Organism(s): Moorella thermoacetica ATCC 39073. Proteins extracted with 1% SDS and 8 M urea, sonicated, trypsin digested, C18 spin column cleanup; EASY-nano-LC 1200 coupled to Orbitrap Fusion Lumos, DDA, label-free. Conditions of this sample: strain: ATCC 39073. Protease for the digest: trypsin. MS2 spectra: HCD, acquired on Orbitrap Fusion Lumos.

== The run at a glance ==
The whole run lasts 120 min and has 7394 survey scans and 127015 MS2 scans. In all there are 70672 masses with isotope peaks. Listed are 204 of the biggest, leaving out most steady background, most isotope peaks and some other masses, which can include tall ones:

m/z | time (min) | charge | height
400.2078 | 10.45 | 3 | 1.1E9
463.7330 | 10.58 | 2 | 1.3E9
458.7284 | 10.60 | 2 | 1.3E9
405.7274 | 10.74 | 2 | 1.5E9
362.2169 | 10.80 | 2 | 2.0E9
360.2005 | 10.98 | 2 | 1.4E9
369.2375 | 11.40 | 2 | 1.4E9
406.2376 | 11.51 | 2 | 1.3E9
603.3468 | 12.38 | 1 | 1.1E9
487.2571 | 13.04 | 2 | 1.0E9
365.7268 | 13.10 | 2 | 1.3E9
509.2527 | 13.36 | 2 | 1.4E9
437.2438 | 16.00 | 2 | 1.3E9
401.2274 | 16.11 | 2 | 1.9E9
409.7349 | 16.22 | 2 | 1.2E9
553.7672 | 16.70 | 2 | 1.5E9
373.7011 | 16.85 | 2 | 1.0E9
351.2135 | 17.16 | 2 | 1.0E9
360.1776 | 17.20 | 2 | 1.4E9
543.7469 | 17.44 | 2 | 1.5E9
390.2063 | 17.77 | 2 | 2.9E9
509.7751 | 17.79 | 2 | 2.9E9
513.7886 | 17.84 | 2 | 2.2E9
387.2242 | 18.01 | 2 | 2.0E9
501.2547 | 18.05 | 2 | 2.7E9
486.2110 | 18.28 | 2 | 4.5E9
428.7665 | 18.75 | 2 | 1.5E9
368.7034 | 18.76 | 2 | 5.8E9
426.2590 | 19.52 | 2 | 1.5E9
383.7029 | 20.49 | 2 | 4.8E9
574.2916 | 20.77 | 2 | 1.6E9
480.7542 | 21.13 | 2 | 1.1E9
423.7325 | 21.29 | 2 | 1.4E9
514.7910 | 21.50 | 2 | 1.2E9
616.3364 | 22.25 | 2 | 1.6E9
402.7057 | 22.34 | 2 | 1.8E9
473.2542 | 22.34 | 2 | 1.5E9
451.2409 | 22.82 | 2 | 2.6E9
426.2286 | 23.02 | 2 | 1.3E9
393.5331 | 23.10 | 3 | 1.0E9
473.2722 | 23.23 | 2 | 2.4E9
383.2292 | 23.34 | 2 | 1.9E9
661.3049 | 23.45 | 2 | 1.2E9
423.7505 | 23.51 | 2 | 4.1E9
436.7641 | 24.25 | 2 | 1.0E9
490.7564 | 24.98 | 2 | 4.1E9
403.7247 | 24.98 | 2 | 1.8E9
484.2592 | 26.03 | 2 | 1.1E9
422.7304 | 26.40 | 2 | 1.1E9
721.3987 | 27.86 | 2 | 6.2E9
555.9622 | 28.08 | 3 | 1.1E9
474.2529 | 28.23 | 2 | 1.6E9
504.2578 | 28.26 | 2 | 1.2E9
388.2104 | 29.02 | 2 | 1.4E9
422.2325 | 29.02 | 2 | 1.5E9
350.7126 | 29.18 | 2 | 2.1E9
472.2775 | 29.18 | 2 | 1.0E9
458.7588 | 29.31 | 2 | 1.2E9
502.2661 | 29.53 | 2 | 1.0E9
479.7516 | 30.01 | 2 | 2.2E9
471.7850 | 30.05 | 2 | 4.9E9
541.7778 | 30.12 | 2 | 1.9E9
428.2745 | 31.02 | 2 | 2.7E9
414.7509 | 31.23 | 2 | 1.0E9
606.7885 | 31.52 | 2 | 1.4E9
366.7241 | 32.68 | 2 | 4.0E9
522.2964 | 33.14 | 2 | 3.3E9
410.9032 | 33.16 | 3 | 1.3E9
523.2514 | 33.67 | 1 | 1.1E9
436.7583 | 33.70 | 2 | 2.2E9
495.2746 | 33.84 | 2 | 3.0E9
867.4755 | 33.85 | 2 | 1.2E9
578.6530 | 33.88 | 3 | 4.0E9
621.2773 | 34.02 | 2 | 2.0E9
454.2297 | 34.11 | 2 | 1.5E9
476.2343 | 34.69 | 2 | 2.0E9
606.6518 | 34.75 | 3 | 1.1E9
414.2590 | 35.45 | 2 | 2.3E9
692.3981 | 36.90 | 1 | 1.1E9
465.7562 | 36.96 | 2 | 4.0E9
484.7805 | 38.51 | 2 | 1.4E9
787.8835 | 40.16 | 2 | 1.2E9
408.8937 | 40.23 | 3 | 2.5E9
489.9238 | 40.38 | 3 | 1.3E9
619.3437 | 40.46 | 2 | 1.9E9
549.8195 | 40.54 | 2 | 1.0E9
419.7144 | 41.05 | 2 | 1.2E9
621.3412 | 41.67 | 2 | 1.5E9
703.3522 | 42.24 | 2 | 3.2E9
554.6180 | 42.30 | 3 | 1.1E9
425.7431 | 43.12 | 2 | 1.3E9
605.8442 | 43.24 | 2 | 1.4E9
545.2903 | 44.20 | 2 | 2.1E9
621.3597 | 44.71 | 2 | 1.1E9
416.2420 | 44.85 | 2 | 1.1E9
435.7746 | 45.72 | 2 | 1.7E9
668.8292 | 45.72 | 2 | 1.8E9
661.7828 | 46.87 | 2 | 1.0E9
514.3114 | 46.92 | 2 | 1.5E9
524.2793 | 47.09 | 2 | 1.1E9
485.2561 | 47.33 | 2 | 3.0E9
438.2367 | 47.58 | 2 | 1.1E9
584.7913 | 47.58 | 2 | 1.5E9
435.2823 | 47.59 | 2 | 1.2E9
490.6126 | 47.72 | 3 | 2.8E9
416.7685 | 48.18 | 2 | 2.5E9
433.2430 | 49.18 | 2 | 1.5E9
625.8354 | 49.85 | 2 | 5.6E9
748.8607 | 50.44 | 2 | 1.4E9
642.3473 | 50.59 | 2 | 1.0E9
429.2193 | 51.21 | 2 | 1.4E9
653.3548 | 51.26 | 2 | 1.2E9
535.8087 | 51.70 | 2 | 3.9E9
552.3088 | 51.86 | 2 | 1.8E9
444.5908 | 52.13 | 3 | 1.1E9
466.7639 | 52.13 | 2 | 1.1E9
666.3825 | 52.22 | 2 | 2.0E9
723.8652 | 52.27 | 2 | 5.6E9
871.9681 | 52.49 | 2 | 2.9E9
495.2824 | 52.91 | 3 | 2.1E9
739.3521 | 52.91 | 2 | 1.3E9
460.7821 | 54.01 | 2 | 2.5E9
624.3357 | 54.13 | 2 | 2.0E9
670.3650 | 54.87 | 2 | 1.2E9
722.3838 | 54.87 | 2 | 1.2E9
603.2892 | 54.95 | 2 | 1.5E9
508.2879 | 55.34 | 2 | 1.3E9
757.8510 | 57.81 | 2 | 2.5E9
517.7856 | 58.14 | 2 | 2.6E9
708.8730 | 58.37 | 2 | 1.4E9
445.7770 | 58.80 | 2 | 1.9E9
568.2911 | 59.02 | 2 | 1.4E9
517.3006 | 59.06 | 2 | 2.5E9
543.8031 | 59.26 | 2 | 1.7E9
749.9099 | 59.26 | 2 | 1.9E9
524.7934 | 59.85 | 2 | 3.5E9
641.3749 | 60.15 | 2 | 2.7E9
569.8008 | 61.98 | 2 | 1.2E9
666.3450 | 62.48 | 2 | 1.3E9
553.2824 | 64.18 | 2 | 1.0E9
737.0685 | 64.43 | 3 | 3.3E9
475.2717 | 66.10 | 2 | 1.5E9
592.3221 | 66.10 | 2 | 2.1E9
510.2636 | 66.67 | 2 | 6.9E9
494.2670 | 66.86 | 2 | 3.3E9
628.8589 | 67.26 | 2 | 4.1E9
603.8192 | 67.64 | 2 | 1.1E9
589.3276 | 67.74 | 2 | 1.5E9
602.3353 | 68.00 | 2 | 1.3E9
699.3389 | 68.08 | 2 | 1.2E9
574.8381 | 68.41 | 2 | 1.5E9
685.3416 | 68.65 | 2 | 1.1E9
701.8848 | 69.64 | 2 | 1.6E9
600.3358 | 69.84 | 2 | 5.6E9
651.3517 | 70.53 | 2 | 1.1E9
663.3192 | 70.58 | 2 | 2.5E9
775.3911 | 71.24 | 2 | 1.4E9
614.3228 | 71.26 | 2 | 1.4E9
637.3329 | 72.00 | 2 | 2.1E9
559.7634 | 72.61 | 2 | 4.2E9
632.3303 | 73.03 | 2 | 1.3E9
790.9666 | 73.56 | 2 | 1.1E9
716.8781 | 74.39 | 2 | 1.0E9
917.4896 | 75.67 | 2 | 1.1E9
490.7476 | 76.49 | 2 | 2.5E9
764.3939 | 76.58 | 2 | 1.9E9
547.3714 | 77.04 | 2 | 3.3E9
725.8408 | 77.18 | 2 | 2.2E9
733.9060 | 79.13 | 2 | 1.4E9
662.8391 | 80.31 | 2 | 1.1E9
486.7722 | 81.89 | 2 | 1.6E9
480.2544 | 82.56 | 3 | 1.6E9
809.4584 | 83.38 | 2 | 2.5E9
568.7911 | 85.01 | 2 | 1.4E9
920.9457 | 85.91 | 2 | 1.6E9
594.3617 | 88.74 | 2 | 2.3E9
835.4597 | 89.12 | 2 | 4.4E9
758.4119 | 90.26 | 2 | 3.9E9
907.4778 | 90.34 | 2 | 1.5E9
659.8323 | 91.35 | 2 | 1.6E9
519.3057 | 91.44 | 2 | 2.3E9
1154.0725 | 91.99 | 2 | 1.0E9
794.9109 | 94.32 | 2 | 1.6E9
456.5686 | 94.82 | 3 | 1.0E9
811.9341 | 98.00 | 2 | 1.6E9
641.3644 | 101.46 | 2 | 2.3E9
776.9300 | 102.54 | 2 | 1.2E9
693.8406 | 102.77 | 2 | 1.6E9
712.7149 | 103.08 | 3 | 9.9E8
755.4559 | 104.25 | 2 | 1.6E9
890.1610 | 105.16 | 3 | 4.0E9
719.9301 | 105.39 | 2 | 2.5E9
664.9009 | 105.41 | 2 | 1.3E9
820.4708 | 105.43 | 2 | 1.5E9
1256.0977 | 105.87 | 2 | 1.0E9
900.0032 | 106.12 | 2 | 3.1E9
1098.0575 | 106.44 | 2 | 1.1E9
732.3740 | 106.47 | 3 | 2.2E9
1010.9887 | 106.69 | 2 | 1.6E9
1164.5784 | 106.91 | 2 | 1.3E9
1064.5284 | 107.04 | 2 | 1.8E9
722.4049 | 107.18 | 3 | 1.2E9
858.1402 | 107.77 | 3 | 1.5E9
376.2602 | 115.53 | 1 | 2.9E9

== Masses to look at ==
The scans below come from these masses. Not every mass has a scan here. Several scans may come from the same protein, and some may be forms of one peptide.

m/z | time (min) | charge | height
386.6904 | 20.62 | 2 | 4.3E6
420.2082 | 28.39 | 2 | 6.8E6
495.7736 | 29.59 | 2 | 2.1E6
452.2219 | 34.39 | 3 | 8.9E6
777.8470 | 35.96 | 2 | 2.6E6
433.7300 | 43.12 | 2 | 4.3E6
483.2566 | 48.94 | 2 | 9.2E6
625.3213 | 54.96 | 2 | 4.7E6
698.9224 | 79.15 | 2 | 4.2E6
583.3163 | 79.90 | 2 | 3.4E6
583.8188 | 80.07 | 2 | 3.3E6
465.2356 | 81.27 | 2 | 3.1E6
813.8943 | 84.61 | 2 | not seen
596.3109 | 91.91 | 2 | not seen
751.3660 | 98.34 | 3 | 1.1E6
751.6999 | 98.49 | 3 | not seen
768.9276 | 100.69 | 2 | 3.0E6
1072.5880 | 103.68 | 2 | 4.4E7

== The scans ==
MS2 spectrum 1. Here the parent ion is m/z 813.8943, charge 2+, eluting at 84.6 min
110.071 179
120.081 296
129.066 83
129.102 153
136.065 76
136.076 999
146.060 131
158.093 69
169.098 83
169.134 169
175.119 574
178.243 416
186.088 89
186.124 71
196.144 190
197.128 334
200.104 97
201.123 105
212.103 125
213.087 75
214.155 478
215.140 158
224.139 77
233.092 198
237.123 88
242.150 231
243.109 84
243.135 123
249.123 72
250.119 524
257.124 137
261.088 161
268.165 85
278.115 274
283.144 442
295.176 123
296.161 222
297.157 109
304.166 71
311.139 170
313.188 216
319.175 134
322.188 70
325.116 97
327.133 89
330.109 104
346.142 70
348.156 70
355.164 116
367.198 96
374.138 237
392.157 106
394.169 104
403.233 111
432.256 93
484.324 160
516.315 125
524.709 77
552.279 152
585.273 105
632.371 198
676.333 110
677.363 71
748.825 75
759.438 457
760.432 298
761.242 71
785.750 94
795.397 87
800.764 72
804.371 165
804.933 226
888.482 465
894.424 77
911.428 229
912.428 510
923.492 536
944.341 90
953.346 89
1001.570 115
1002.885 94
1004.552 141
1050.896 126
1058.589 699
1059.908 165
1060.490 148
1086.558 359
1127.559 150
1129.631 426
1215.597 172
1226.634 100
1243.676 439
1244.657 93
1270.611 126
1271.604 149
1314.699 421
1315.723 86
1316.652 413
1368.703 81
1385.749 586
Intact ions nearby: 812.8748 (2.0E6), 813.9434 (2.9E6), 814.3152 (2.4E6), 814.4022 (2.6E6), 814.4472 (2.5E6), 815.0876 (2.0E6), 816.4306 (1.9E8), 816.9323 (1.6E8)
Leading candidate: YFTEYYQSLGLSR - 99%
Protein: Maltodextrin phosphorylase (Moth_1852, Q2RHD7)
Annotated peaks: 120.081 is imm(F); 136.076 is imm(Y); 158.093 is y1-NH3; 175.119 is y1; 283.144 is a2; 311.139 is b2; 432.256 is y4; 632.371 is y6; 760.432 is y7; 923.492 is y8; 1086.558 is y9; 1215.597 is y10; 1316.652 is y11
Likely co-fragmented peptide: QIAANAGLEGSVIVER (2+, m/z 813.95): 242.150 is b2; 313.188 is b3; 403.233 is y3; 516.315 is y4; 759.438 is y7; 888.482 is y8; 1058.589 is y10; 1314.699 is y13

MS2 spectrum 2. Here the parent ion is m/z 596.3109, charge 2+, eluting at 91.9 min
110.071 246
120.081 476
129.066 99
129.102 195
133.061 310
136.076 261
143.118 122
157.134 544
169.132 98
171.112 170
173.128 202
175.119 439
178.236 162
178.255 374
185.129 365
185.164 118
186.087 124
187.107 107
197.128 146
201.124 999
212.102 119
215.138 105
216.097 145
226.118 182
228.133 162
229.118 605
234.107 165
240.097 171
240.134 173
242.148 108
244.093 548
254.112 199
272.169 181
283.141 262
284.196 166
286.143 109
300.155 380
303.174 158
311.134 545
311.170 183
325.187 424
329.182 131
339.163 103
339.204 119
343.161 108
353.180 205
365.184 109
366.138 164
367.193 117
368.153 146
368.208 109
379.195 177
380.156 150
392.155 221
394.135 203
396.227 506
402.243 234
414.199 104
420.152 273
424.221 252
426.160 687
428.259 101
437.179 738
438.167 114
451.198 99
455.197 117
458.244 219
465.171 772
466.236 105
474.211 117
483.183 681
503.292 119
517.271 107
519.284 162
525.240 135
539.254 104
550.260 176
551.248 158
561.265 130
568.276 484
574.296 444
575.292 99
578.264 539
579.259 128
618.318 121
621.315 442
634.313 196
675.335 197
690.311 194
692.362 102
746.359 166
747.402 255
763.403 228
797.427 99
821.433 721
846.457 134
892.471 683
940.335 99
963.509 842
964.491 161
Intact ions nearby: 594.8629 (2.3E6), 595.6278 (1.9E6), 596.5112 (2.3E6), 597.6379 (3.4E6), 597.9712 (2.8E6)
Leading candidate: DLAASLYWPR - 99%
Protein: Maltodextrin phosphorylase (Moth_1852, Q2RHD7)
Annotated peaks: 136.076 is imm(Y); 175.119 is y1; 201.124 is a2; 229.118 is b2; 272.169 is y2; 300.155 is b3; 353.180 is b4-H2O; 458.244 is y3; 621.315 is y4; 821.433 is y6; 892.471 is y7; 963.509 is y8

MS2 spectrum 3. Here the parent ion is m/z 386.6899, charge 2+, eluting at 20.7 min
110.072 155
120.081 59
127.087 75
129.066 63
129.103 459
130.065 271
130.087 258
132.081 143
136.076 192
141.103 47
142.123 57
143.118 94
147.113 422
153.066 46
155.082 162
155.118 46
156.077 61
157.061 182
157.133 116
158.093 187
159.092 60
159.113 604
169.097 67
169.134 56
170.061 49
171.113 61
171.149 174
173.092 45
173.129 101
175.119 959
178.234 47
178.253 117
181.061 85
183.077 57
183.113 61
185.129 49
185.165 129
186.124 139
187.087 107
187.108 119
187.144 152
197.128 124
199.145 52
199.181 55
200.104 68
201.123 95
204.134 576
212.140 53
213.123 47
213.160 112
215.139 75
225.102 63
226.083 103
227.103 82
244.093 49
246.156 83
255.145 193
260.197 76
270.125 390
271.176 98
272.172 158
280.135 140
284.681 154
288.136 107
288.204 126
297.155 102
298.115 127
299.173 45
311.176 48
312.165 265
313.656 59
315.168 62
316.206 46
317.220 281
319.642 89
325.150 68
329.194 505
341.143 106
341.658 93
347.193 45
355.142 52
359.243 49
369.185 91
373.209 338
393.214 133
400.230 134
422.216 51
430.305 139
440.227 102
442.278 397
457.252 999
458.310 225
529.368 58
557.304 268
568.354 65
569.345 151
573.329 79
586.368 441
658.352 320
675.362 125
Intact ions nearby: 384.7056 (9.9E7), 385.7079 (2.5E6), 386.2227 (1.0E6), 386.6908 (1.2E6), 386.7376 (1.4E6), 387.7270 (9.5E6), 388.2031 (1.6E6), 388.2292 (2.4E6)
Leading candidate: EWGAGPR - 95%
Protein: Maltodextrin phosphorylase (Moth_1852, Q2RHD7)
Annotated peaks: 158.093 is y1-NH3; 159.092 is imm(W); 175.119 is y1; 255.145 is y2-NH3; 272.172 is y2; 288.136 is a2; 298.115 is b2-H2O; 312.165 is y3-NH3; 313.656 is y6-NH3++; 329.194 is y3; 355.142 is b3-H2O; 400.230 is y4; 440.227 is y5-NH3; 457.252 is y5

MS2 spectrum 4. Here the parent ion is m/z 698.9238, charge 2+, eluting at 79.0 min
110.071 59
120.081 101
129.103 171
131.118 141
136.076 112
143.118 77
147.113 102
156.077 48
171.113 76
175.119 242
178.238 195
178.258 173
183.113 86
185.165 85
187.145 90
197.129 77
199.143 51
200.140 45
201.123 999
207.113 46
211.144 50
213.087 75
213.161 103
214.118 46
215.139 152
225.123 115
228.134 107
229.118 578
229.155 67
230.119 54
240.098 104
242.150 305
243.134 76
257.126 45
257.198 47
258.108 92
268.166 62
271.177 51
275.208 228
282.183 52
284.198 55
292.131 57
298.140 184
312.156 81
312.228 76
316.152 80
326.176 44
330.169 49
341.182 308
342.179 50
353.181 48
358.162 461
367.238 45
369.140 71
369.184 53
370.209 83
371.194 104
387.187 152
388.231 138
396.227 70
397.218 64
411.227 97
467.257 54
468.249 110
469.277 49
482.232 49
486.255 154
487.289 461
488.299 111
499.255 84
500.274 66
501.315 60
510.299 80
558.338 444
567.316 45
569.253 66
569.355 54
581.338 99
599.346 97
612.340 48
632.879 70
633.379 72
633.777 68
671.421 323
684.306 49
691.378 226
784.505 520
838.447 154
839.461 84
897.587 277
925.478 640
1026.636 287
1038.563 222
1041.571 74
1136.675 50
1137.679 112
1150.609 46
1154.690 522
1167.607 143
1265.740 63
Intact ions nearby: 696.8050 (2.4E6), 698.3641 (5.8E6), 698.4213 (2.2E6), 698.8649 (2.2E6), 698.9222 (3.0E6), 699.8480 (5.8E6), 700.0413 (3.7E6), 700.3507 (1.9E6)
Leading candidate: IQQEILLGIGGVR via the M+1 peak - 99%
Protein: Maltodextrin phosphorylase (Moth_1852, Q2RHD7)
Annotated peaks: 175.119 is y1; 214.118 is int. GGV; 225.123 is b2-NH3; 228.134 is int. GIG; 242.150 is b2; 284.198 is int. LLG; 353.181 is b3-NH3; 370.209 is b3; 371.194 is int. QEI; 388.231 is y4; 482.232 is b4-NH3; 499.255 is b4; 501.315 is y5; 558.338 is y6; 612.340 is b5; 632.879 is y12-H2O++; 633.379 is y12-H2O++ M+1; 671.421 is y7; 784.505 is y8; 897.587 is y9; 1026.636 is y10; 1136.675 is y11-H2O; 1137.679 is y11-NH3; 1154.690 is y11; 1265.740 is y12-NH3

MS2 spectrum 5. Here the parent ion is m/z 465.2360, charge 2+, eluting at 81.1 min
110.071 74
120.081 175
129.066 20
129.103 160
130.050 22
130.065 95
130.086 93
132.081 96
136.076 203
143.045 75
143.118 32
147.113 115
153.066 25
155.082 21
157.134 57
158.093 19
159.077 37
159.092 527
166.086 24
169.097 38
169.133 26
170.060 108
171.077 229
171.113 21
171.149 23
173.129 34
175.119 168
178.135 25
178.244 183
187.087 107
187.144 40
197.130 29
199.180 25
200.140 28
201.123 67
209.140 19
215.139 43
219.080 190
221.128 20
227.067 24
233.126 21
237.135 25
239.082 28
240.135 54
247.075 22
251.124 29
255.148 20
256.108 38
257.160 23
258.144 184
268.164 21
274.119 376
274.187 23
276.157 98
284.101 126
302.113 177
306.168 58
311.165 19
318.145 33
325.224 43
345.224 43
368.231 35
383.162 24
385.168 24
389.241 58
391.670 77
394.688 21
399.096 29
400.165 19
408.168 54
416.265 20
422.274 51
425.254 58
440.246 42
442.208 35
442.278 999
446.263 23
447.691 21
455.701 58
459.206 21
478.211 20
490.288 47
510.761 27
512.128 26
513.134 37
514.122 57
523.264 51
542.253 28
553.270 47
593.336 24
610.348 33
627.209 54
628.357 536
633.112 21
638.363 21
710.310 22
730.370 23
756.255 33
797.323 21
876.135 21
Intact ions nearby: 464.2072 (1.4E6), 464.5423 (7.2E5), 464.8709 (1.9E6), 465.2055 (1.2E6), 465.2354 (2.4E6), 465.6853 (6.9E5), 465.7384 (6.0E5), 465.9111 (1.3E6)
Leading candidate: DWWPAVR - 99%
Protein: Maltodextrin phosphorylase (Moth_1852, Q2RHD7)
Annotated peaks: 143.118 is int. AV-CO; 158.093 is y1-NH3; 159.092 is imm(W); 169.097 is int. PA; 171.113 is int. AV; 175.119 is y1; 257.160 is y2-NH3; 268.164 is int. PAV; 274.119 is a2; 274.187 is y2; 284.101 is b2-H2O; 302.113 is b2; 306.168 is y5-NH3++; 345.224 is y3; 425.254 is y4-NH3; 442.278 is y4; 628.357 is y5

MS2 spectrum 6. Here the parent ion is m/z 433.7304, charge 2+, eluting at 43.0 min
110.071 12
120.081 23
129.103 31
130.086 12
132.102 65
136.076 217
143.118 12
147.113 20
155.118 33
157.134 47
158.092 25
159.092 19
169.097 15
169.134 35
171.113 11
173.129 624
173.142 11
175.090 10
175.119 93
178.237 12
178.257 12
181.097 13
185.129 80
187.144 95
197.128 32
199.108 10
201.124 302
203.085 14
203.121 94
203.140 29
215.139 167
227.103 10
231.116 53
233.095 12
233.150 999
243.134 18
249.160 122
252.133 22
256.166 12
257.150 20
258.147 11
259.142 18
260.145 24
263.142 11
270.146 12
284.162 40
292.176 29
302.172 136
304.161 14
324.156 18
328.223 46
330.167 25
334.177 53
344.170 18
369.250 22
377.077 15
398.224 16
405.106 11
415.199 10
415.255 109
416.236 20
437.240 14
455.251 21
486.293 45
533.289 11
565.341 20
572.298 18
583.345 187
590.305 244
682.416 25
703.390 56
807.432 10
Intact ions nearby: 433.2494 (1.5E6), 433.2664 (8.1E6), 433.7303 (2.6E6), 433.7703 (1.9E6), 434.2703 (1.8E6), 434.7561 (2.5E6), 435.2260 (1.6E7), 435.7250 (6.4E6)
Leading candidate: YLGTAWR - 95%
Protein: Maltodextrin phosphorylase (Moth_1852, Q2RHD7)
Annotated peaks: 136.076 is imm(Y); 158.092 is y1-NH3; 159.092 is imm(W); 175.119 is y1; 249.160 is a2; 259.142 is b2-H2O; 334.177 is b3; 344.170 is y2-NH3; 533.289 is y4; 572.298 is y5-H2O; 590.305 is y5; 703.390 is y6

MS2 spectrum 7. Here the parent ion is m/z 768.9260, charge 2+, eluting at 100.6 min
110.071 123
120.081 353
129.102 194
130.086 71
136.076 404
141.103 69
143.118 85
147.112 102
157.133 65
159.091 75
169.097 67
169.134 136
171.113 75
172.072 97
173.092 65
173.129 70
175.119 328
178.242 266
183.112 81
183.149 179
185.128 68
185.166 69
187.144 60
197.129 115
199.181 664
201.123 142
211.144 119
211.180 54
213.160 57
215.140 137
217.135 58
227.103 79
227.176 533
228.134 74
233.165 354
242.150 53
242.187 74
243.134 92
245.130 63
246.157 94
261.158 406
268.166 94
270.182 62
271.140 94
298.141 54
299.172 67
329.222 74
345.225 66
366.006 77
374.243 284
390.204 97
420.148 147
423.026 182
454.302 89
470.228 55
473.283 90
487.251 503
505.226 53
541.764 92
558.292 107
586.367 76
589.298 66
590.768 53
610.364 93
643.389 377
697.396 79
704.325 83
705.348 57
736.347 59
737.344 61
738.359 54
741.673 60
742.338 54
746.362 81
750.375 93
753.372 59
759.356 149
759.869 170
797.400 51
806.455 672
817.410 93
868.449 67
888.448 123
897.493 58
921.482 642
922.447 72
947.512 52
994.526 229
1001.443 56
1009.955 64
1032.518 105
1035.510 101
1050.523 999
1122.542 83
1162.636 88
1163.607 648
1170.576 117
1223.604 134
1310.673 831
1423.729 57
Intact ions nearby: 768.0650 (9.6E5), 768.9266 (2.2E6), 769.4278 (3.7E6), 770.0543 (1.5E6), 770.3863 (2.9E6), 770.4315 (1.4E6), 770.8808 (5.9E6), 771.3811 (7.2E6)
Leading candidate: LIFLEDYGLQVAR - 99%
Protein: Maltodextrin phosphorylase (Moth_1852, Q2RHD7)
Annotated peaks: 120.081 is imm(F); 136.076 is imm(Y); 143.118 is int. GL-CO; 171.113 is int. GL; 175.119 is y1; 199.181 is a2; 215.140 is int. LE-CO; 227.176 is b2; 228.134 is int. QV; 233.165 is int. IF-CO; 242.150 is int. LQ; 243.134 is int. LE; 246.157 is y2; 261.158 is int. IF; 299.172 is int. GLQ; 345.225 is y3; 374.243 is b3; 390.204 is int. FLE; 473.283 is y4; 505.226 is int. FLED; 586.367 is y5; 643.389 is y6; 806.455 is y7; 921.482 is y8; 1032.518 is y9-H2O; 1050.523 is y9; 1163.607 is y10; 1310.673 is y11

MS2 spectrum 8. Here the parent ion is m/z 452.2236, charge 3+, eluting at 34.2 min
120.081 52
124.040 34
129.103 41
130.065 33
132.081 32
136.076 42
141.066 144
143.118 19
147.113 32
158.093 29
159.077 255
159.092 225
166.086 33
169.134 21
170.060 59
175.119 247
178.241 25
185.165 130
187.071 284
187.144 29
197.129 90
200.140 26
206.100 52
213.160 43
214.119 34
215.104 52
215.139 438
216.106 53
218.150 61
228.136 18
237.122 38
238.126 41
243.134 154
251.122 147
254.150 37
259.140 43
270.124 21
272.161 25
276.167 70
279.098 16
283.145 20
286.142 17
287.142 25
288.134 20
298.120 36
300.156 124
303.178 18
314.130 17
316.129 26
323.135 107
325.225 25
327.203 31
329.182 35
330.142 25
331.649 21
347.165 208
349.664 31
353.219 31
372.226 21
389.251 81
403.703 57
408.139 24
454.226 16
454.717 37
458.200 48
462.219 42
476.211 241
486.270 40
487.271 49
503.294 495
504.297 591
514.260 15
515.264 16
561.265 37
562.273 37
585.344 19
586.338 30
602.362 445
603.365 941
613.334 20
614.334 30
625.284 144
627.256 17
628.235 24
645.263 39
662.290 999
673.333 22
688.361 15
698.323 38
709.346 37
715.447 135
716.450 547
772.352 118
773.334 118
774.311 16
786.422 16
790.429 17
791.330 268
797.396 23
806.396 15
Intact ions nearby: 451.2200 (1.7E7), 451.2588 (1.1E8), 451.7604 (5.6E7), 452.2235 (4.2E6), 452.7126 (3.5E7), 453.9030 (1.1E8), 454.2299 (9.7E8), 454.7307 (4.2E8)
Leading candidate: ELWQVHEEQR via the M+1 peak - 35% / none of these - 65%
Protein: Maltodextrin phosphorylase (Moth_1852, Q2RHD7), if the peptide is right
Annotated peaks: 158.093 is y1-NH3; 159.092 is imm(W); 175.119 is y1; 215.139 is a2; 243.134 is b2; 303.178 is y2; 349.664 is y5++; 454.226 is y7-H2O++; 454.717 is y7-NH3++; 561.265 is y4; 562.273 is y4 M+1; 698.323 is y5; 797.396 is y6

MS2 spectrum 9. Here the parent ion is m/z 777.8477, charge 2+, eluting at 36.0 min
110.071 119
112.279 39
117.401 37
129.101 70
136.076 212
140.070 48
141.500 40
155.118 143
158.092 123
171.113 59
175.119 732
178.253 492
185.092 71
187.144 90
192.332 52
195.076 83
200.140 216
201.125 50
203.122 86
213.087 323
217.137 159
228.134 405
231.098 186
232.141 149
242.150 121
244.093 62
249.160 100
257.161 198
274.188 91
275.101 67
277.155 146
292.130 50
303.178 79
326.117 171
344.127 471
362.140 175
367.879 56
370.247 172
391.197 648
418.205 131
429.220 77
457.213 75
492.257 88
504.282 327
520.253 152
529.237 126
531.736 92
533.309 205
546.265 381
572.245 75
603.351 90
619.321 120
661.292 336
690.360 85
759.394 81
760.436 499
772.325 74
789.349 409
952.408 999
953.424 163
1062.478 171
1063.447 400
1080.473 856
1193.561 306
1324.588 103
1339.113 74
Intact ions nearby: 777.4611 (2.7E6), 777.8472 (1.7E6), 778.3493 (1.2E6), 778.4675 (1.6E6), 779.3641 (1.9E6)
Leading candidate: ETMIQYQDQGEGR - 99%
Protein: Maltodextrin phosphorylase (Moth_1852, Q2RHD7)
Annotated peaks: 136.076 is imm(Y); 158.092 is y1-NH3; 175.119 is y1; 213.087 is b2-H2O; 231.098 is b2; 232.141 is y2; 242.150 is int. IQ; 244.093 is int. QD; 292.130 is int. QY; 344.127 is b3-H2O; 362.140 is b3; 418.205 is y4; 457.213 is b4-H2O; 529.237 is y5-NH3; 531.736 is y9-H2O++; 546.265 is y5; 661.292 is y6; 772.325 is y7-NH3; 789.349 is y7; 952.408 is y8; 1063.447 is y9-NH3; 1080.473 is y9; 1193.561 is y10; 1324.588 is y11

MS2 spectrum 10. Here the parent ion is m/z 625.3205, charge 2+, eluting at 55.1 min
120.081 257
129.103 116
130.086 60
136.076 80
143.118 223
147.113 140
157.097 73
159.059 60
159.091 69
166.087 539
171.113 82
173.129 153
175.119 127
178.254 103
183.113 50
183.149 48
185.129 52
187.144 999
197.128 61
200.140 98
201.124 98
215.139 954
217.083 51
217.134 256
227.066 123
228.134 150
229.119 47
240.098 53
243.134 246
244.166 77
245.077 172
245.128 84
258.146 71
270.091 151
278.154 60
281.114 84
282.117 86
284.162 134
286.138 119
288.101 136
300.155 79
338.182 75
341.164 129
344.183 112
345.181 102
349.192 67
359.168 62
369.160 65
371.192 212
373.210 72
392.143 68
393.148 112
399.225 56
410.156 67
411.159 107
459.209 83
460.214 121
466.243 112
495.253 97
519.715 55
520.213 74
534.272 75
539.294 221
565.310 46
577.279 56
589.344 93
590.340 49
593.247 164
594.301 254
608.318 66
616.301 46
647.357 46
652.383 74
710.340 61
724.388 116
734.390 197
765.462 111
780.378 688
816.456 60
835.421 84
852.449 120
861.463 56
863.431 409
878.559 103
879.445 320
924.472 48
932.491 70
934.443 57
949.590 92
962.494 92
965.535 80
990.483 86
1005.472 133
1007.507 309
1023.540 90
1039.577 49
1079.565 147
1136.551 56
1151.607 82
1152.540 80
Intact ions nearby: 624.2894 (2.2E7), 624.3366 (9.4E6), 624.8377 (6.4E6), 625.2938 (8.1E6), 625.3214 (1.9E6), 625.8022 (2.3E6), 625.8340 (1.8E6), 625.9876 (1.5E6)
Leading candidate: LEQVWQQYR - 99%
Protein: Maltodextrin phosphorylase (Moth_1852, Q2RHD7)
Annotated peaks: 136.076 is imm(Y); 159.091 is imm(W); 175.119 is y1; 215.139 is a2; 243.134 is b2; 338.182 is y2; 371.192 is b3; 466.243 is y3; 577.279 is y4-NH3; 594.301 is y4; 780.378 is y5; 879.445 is y6; 990.483 is y7-NH3; 1007.507 is y7; 1136.551 is y8
Likely co-fragmented peptide: VGELQAEYLTK (2+, m/z 625.84): 147.113 is y1; 157.097 is b2; 286.138 is b3; 399.225 is b4; 724.388 is y6; 852.449 is y7; 965.535 is y8

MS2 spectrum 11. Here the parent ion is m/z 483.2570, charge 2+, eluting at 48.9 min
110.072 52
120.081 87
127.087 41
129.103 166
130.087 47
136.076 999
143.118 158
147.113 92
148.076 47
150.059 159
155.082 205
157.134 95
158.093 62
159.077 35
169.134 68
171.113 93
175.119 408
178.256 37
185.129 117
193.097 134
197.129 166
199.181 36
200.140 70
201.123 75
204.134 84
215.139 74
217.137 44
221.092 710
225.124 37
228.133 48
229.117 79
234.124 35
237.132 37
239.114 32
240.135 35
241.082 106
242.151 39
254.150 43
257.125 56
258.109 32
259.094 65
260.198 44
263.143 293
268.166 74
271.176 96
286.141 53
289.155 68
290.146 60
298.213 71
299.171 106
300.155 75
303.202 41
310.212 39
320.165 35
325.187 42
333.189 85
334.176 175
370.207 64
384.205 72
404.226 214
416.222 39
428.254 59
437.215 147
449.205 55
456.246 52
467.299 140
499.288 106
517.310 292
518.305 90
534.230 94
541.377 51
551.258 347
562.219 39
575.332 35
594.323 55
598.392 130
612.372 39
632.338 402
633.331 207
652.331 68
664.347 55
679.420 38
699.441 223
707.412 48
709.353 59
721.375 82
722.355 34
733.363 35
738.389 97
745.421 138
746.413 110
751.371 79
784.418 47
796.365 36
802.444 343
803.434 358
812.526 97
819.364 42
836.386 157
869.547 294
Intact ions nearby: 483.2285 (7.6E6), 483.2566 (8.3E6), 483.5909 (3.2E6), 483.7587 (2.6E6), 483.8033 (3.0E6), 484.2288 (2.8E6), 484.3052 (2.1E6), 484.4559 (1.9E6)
Leading candidate: YGLDLASAR - 99%
Protein: Maltodextrin phosphorylase (Moth_1852, Q2RHD7)
Annotated peaks: 136.076 is imm(Y); 158.093 is y1-NH3; 175.119 is y1; 193.097 is a2; 221.092 is b2; 286.141 is int. GLD; 300.155 is int. DLA; 333.189 is y3; 334.176 is b3; 404.226 is y4; 449.205 is b4; 517.310 is y5; 632.338 is y6; 633.331 is b6; 745.421 is y7; 802.444 is y8

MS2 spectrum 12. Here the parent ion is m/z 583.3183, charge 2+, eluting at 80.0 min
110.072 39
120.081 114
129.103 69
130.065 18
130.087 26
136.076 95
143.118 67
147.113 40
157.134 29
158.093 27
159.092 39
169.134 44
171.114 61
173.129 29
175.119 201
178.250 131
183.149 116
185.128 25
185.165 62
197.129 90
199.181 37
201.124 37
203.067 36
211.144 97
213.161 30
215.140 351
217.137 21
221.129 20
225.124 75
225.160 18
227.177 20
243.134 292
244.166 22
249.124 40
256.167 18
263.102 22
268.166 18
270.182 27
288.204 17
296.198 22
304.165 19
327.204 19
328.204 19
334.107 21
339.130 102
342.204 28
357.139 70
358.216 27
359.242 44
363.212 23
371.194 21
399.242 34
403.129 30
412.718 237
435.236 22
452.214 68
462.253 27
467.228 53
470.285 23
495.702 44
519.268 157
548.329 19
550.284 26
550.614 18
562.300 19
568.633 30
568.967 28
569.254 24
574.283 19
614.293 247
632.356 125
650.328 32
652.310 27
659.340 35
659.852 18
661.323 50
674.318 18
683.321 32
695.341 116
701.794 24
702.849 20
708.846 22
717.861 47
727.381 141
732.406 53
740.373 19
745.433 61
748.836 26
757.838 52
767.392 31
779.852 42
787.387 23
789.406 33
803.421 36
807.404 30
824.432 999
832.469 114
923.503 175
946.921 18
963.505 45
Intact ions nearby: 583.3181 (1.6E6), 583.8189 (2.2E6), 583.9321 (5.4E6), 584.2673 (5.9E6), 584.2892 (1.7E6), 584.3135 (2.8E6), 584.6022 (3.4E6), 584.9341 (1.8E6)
Leading candidate: EIVPLFYER - 99%
Protein: Maltodextrin phosphorylase (Moth_1852, Q2RHD7)
Annotated peaks: 120.081 is imm(F); 136.076 is imm(Y); 158.093 is y1-NH3; 169.134 is int. VP-CO; 175.119 is y1; 183.149 is int. PL-CO; 185.165 is int. IV-CO; 197.129 is int. VP; 211.144 is int. PL; 213.161 is int. IV; 215.140 is a2; 225.124 is b2-H2O; 243.134 is b2; 304.165 is y2; 342.204 is b3; 358.216 is int. PLF; 412.718 is y6++; 462.253 is y7++; 467.228 is y3; 614.293 is y4; 727.381 is y5; 807.404 is y6-NH3; 824.432 is y6; 923.503 is y7

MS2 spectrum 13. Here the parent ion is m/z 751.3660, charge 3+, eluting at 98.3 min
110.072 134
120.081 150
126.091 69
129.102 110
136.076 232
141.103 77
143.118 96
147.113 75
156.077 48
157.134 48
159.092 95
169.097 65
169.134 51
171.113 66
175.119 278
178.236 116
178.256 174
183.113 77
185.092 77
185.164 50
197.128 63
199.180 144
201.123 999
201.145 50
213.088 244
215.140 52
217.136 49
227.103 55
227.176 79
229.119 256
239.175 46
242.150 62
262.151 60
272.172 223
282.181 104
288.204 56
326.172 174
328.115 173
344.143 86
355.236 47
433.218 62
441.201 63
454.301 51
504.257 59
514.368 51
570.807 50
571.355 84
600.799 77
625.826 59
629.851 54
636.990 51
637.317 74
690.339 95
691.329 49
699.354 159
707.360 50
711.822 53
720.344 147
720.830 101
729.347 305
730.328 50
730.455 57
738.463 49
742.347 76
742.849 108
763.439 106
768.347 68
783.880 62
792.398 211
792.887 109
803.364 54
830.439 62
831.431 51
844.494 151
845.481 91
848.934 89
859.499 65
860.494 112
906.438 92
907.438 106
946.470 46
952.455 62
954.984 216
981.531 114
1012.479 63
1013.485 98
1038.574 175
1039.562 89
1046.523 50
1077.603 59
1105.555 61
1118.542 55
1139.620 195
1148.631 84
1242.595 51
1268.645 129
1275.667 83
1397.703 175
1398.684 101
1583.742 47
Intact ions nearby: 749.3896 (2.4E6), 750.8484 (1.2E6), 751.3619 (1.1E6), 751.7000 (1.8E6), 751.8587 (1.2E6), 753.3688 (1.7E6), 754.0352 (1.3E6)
Leading candidate: DLDPDLWEETGHNSELLLR - 99%
Protein: Maltodextrin phosphorylase (Moth_1852, Q2RHD7)
Annotated peaks: 110.072 is imm(H); 159.092 is imm(W); 175.119 is y1; 201.123 is a2; 201.145 is y3++; 229.119 is b2; 288.204 is y2; 326.172 is int. LDP; 328.115 is int. DPD; 344.143 is b3; 441.201 is b4; 514.368 is y4; 625.826 is y11-H2O++; 636.990 is y16+++; 690.339 is y12-H2O++; 699.354 is y12++; 730.455 is y6; 783.880 is y13-NH3++; 792.398 is y13++; 844.494 is y7; 848.934 is y14++; 906.438 is y15++; 946.470 is y16-NH3++; 954.984 is y16++; 981.531 is y8; 1012.479 is y17++; 1038.574 is y9; 1139.620 is y10; 1268.645 is y11; 1397.703 is y12

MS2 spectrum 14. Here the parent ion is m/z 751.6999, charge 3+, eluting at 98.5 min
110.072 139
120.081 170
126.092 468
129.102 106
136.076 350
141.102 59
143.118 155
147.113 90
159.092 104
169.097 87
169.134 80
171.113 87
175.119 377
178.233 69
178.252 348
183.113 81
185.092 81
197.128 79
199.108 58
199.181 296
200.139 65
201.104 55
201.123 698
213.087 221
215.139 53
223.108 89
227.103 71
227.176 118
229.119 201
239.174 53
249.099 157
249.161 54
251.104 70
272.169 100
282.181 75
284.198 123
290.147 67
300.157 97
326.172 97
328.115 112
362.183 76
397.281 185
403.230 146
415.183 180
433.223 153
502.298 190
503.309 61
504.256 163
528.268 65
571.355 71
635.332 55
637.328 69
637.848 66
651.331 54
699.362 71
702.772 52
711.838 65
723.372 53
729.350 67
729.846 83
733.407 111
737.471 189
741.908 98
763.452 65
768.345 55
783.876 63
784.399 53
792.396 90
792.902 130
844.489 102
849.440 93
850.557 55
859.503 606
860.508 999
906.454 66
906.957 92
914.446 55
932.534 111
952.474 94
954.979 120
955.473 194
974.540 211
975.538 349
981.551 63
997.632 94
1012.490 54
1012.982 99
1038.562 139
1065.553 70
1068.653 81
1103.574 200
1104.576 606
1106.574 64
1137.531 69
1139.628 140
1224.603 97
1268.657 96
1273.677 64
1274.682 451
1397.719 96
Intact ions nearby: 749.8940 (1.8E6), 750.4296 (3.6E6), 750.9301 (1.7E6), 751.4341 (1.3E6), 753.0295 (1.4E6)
Leading candidate: DLDPDLWEETGHNSELLLR via the M+1 peak - 99%
Protein: Maltodextrin phosphorylase (Moth_1852, Q2RHD7)
Annotated peaks: 110.072 is imm(H); 159.092 is imm(W); 175.119 is y1; 201.123 is a2; 229.119 is b2; 699.362 is y12++; 783.876 is y13-NH3++; 792.396 is y13++; 792.902 is y13++ M+1; 844.489 is y7; 906.454 is y15++; 906.957 is y15++ M+1; 954.979 is y16++; 955.473 is y16++ M+1; 981.551 is y8; 1012.490 is y17++; 1038.562 is y9; 1139.628 is y10; 1268.657 is y11; 1397.719 is y12

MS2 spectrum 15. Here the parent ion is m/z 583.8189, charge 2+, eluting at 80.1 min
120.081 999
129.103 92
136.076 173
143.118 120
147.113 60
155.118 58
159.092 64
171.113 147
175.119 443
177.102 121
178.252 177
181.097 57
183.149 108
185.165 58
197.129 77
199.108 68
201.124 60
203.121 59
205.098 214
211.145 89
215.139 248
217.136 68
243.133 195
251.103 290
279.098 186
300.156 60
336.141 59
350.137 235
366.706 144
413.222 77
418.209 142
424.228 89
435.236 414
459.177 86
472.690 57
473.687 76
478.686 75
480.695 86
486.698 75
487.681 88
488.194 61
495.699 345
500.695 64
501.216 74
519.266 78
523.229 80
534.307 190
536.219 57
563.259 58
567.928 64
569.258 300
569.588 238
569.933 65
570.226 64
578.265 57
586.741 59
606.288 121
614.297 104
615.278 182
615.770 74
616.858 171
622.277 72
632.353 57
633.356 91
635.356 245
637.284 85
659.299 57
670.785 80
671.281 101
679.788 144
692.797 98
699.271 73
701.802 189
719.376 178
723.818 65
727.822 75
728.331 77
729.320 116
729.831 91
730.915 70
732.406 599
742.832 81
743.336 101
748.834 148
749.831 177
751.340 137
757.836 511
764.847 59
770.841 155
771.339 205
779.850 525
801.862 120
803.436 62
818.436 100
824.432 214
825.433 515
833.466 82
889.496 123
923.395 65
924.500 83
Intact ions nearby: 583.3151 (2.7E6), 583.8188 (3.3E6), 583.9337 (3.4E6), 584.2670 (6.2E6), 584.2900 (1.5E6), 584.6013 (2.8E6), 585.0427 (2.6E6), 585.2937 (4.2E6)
Leading candidate: EIVPLFYER via the M+1 peak - 30% / none of these - 70%
Protein: Maltodextrin phosphorylase (Moth_1852, Q2RHD7), if the peptide is right
Annotated peaks: 120.081 is imm(F); 136.076 is imm(Y); 175.119 is y1; 215.139 is a2; 243.133 is b2; 614.297 is y4; 824.432 is y6; 825.433 is y6 M+1

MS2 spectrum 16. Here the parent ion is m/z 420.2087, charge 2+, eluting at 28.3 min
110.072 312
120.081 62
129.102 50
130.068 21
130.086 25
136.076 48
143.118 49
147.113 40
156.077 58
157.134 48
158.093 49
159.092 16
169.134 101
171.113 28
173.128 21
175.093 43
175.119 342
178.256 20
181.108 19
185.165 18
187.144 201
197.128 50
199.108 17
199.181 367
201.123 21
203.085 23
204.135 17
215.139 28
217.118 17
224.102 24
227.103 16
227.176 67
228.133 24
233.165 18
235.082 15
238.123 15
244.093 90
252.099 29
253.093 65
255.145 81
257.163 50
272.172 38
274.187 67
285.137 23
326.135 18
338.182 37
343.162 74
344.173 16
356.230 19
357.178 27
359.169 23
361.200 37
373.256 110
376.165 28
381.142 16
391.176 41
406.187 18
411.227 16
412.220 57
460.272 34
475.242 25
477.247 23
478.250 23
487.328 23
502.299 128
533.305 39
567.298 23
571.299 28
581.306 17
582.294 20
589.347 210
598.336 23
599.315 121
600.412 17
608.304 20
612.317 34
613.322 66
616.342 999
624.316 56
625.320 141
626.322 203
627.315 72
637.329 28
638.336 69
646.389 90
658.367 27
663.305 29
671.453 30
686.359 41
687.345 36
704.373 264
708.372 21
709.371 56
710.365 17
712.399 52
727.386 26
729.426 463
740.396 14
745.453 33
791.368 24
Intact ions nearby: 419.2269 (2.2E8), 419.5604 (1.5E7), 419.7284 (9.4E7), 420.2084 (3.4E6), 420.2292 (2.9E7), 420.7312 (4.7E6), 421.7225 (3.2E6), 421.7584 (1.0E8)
Leading candidate: no peptide assigned

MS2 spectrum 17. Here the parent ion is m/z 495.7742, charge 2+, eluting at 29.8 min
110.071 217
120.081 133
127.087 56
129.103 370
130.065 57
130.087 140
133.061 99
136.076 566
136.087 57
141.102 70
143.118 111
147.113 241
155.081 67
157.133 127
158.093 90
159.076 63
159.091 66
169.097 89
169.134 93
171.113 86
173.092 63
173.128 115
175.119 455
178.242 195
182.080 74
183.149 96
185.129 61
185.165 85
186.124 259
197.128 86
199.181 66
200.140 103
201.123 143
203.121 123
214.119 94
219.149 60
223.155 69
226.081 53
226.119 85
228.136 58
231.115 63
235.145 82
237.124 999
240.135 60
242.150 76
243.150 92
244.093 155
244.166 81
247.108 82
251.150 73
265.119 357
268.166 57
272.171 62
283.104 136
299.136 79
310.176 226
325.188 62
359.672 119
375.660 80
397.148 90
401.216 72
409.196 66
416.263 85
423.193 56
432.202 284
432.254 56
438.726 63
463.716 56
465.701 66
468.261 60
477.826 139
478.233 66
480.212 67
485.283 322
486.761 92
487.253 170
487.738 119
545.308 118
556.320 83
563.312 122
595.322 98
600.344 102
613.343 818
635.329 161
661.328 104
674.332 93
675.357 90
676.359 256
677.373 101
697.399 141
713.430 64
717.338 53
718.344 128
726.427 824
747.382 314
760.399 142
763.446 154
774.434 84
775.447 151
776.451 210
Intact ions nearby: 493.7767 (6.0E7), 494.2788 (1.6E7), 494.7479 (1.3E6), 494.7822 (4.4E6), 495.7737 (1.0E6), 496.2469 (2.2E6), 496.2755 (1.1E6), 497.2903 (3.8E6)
Leading candidate: TYLGAPVNR - 85% / none of these - 15%
Protein: Maltodextrin phosphorylase (Moth_1852, Q2RHD7)
Annotated peaks: 136.076 is imm(Y); 158.093 is y1-NH3; 175.119 is y1; 226.119 is int. GAP; 237.124 is a2; 242.150 is int. LGA; 247.108 is b2-H2O; 265.119 is b2; 268.166 is int. APV; 325.188 is int. GAPV; 468.261 is y4-NH3; 485.283 is y4; 556.320 is y5; 613.343 is y6; 726.427 is y7

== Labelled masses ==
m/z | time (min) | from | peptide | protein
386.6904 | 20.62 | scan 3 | EWGAGPR | Maltodextrin phosphorylase (Q2RHD7)
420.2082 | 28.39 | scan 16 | no label | -
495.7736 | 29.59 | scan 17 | TYLGAPVNR | Maltodextrin phosphorylase (Q2RHD7)
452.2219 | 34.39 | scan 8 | ELWQVHEEQR via the M+1 peak (only a guess) | Maltodextrin phosphorylase (Q2RHD7), if the peptide is right
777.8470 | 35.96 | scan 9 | ETMIQYQDQGEGR | Maltodextrin phosphorylase (Q2RHD7)
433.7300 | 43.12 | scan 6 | YLGTAWR | Maltodextrin phosphorylase (Q2RHD7)
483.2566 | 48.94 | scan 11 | YGLDLASAR | Maltodextrin phosphorylase (Q2RHD7)
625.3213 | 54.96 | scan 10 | LEQVWQQYR | Maltodextrin phosphorylase (Q2RHD7)
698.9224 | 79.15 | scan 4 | IQQEILLGIGGVR via the M+1 peak | Maltodextrin phosphorylase (Q2RHD7)
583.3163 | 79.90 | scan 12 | EIVPLFYER | Maltodextrin phosphorylase (Q2RHD7)
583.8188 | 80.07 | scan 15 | EIVPLFYER via the M+1 peak (only a guess) | Maltodextrin phosphorylase (Q2RHD7), if the peptide is right
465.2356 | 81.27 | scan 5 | DWWPAVR | Maltodextrin phosphorylase (Q2RHD7)
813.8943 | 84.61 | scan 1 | YFTEYYQSLGLSR | Maltodextrin phosphorylase (Q2RHD7)
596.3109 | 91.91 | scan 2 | DLAASLYWPR | Maltodextrin phosphorylase (Q2RHD7)
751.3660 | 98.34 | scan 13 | DLDPDLWEETGHNSELLLR | Maltodextrin phosphorylase (Q2RHD7)
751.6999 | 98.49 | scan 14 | DLDPDLWEETGHNSELLLR via the M+1 peak | Maltodextrin phosphorylase (Q2RHD7)
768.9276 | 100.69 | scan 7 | LIFLEDYGLQVAR | Maltodextrin phosphorylase (Q2RHD7)
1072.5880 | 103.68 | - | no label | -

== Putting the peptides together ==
- Scans 1, 2, 3, 4, 5, 6, 7, 9, 10, 11, 12, 13, 14 and 17: 13 peptides of Maltodextrin phosphorylase (Moth_1852, Q2RHD7). These scans cover residues 23-32, 42-60, 80-97, 251-263, 297-305, 335-347, 431-437, 482-488, 572-584, 665-673, 741-747 and 802-814 of its 854 residues. Scans 8 and 15 may belong here too.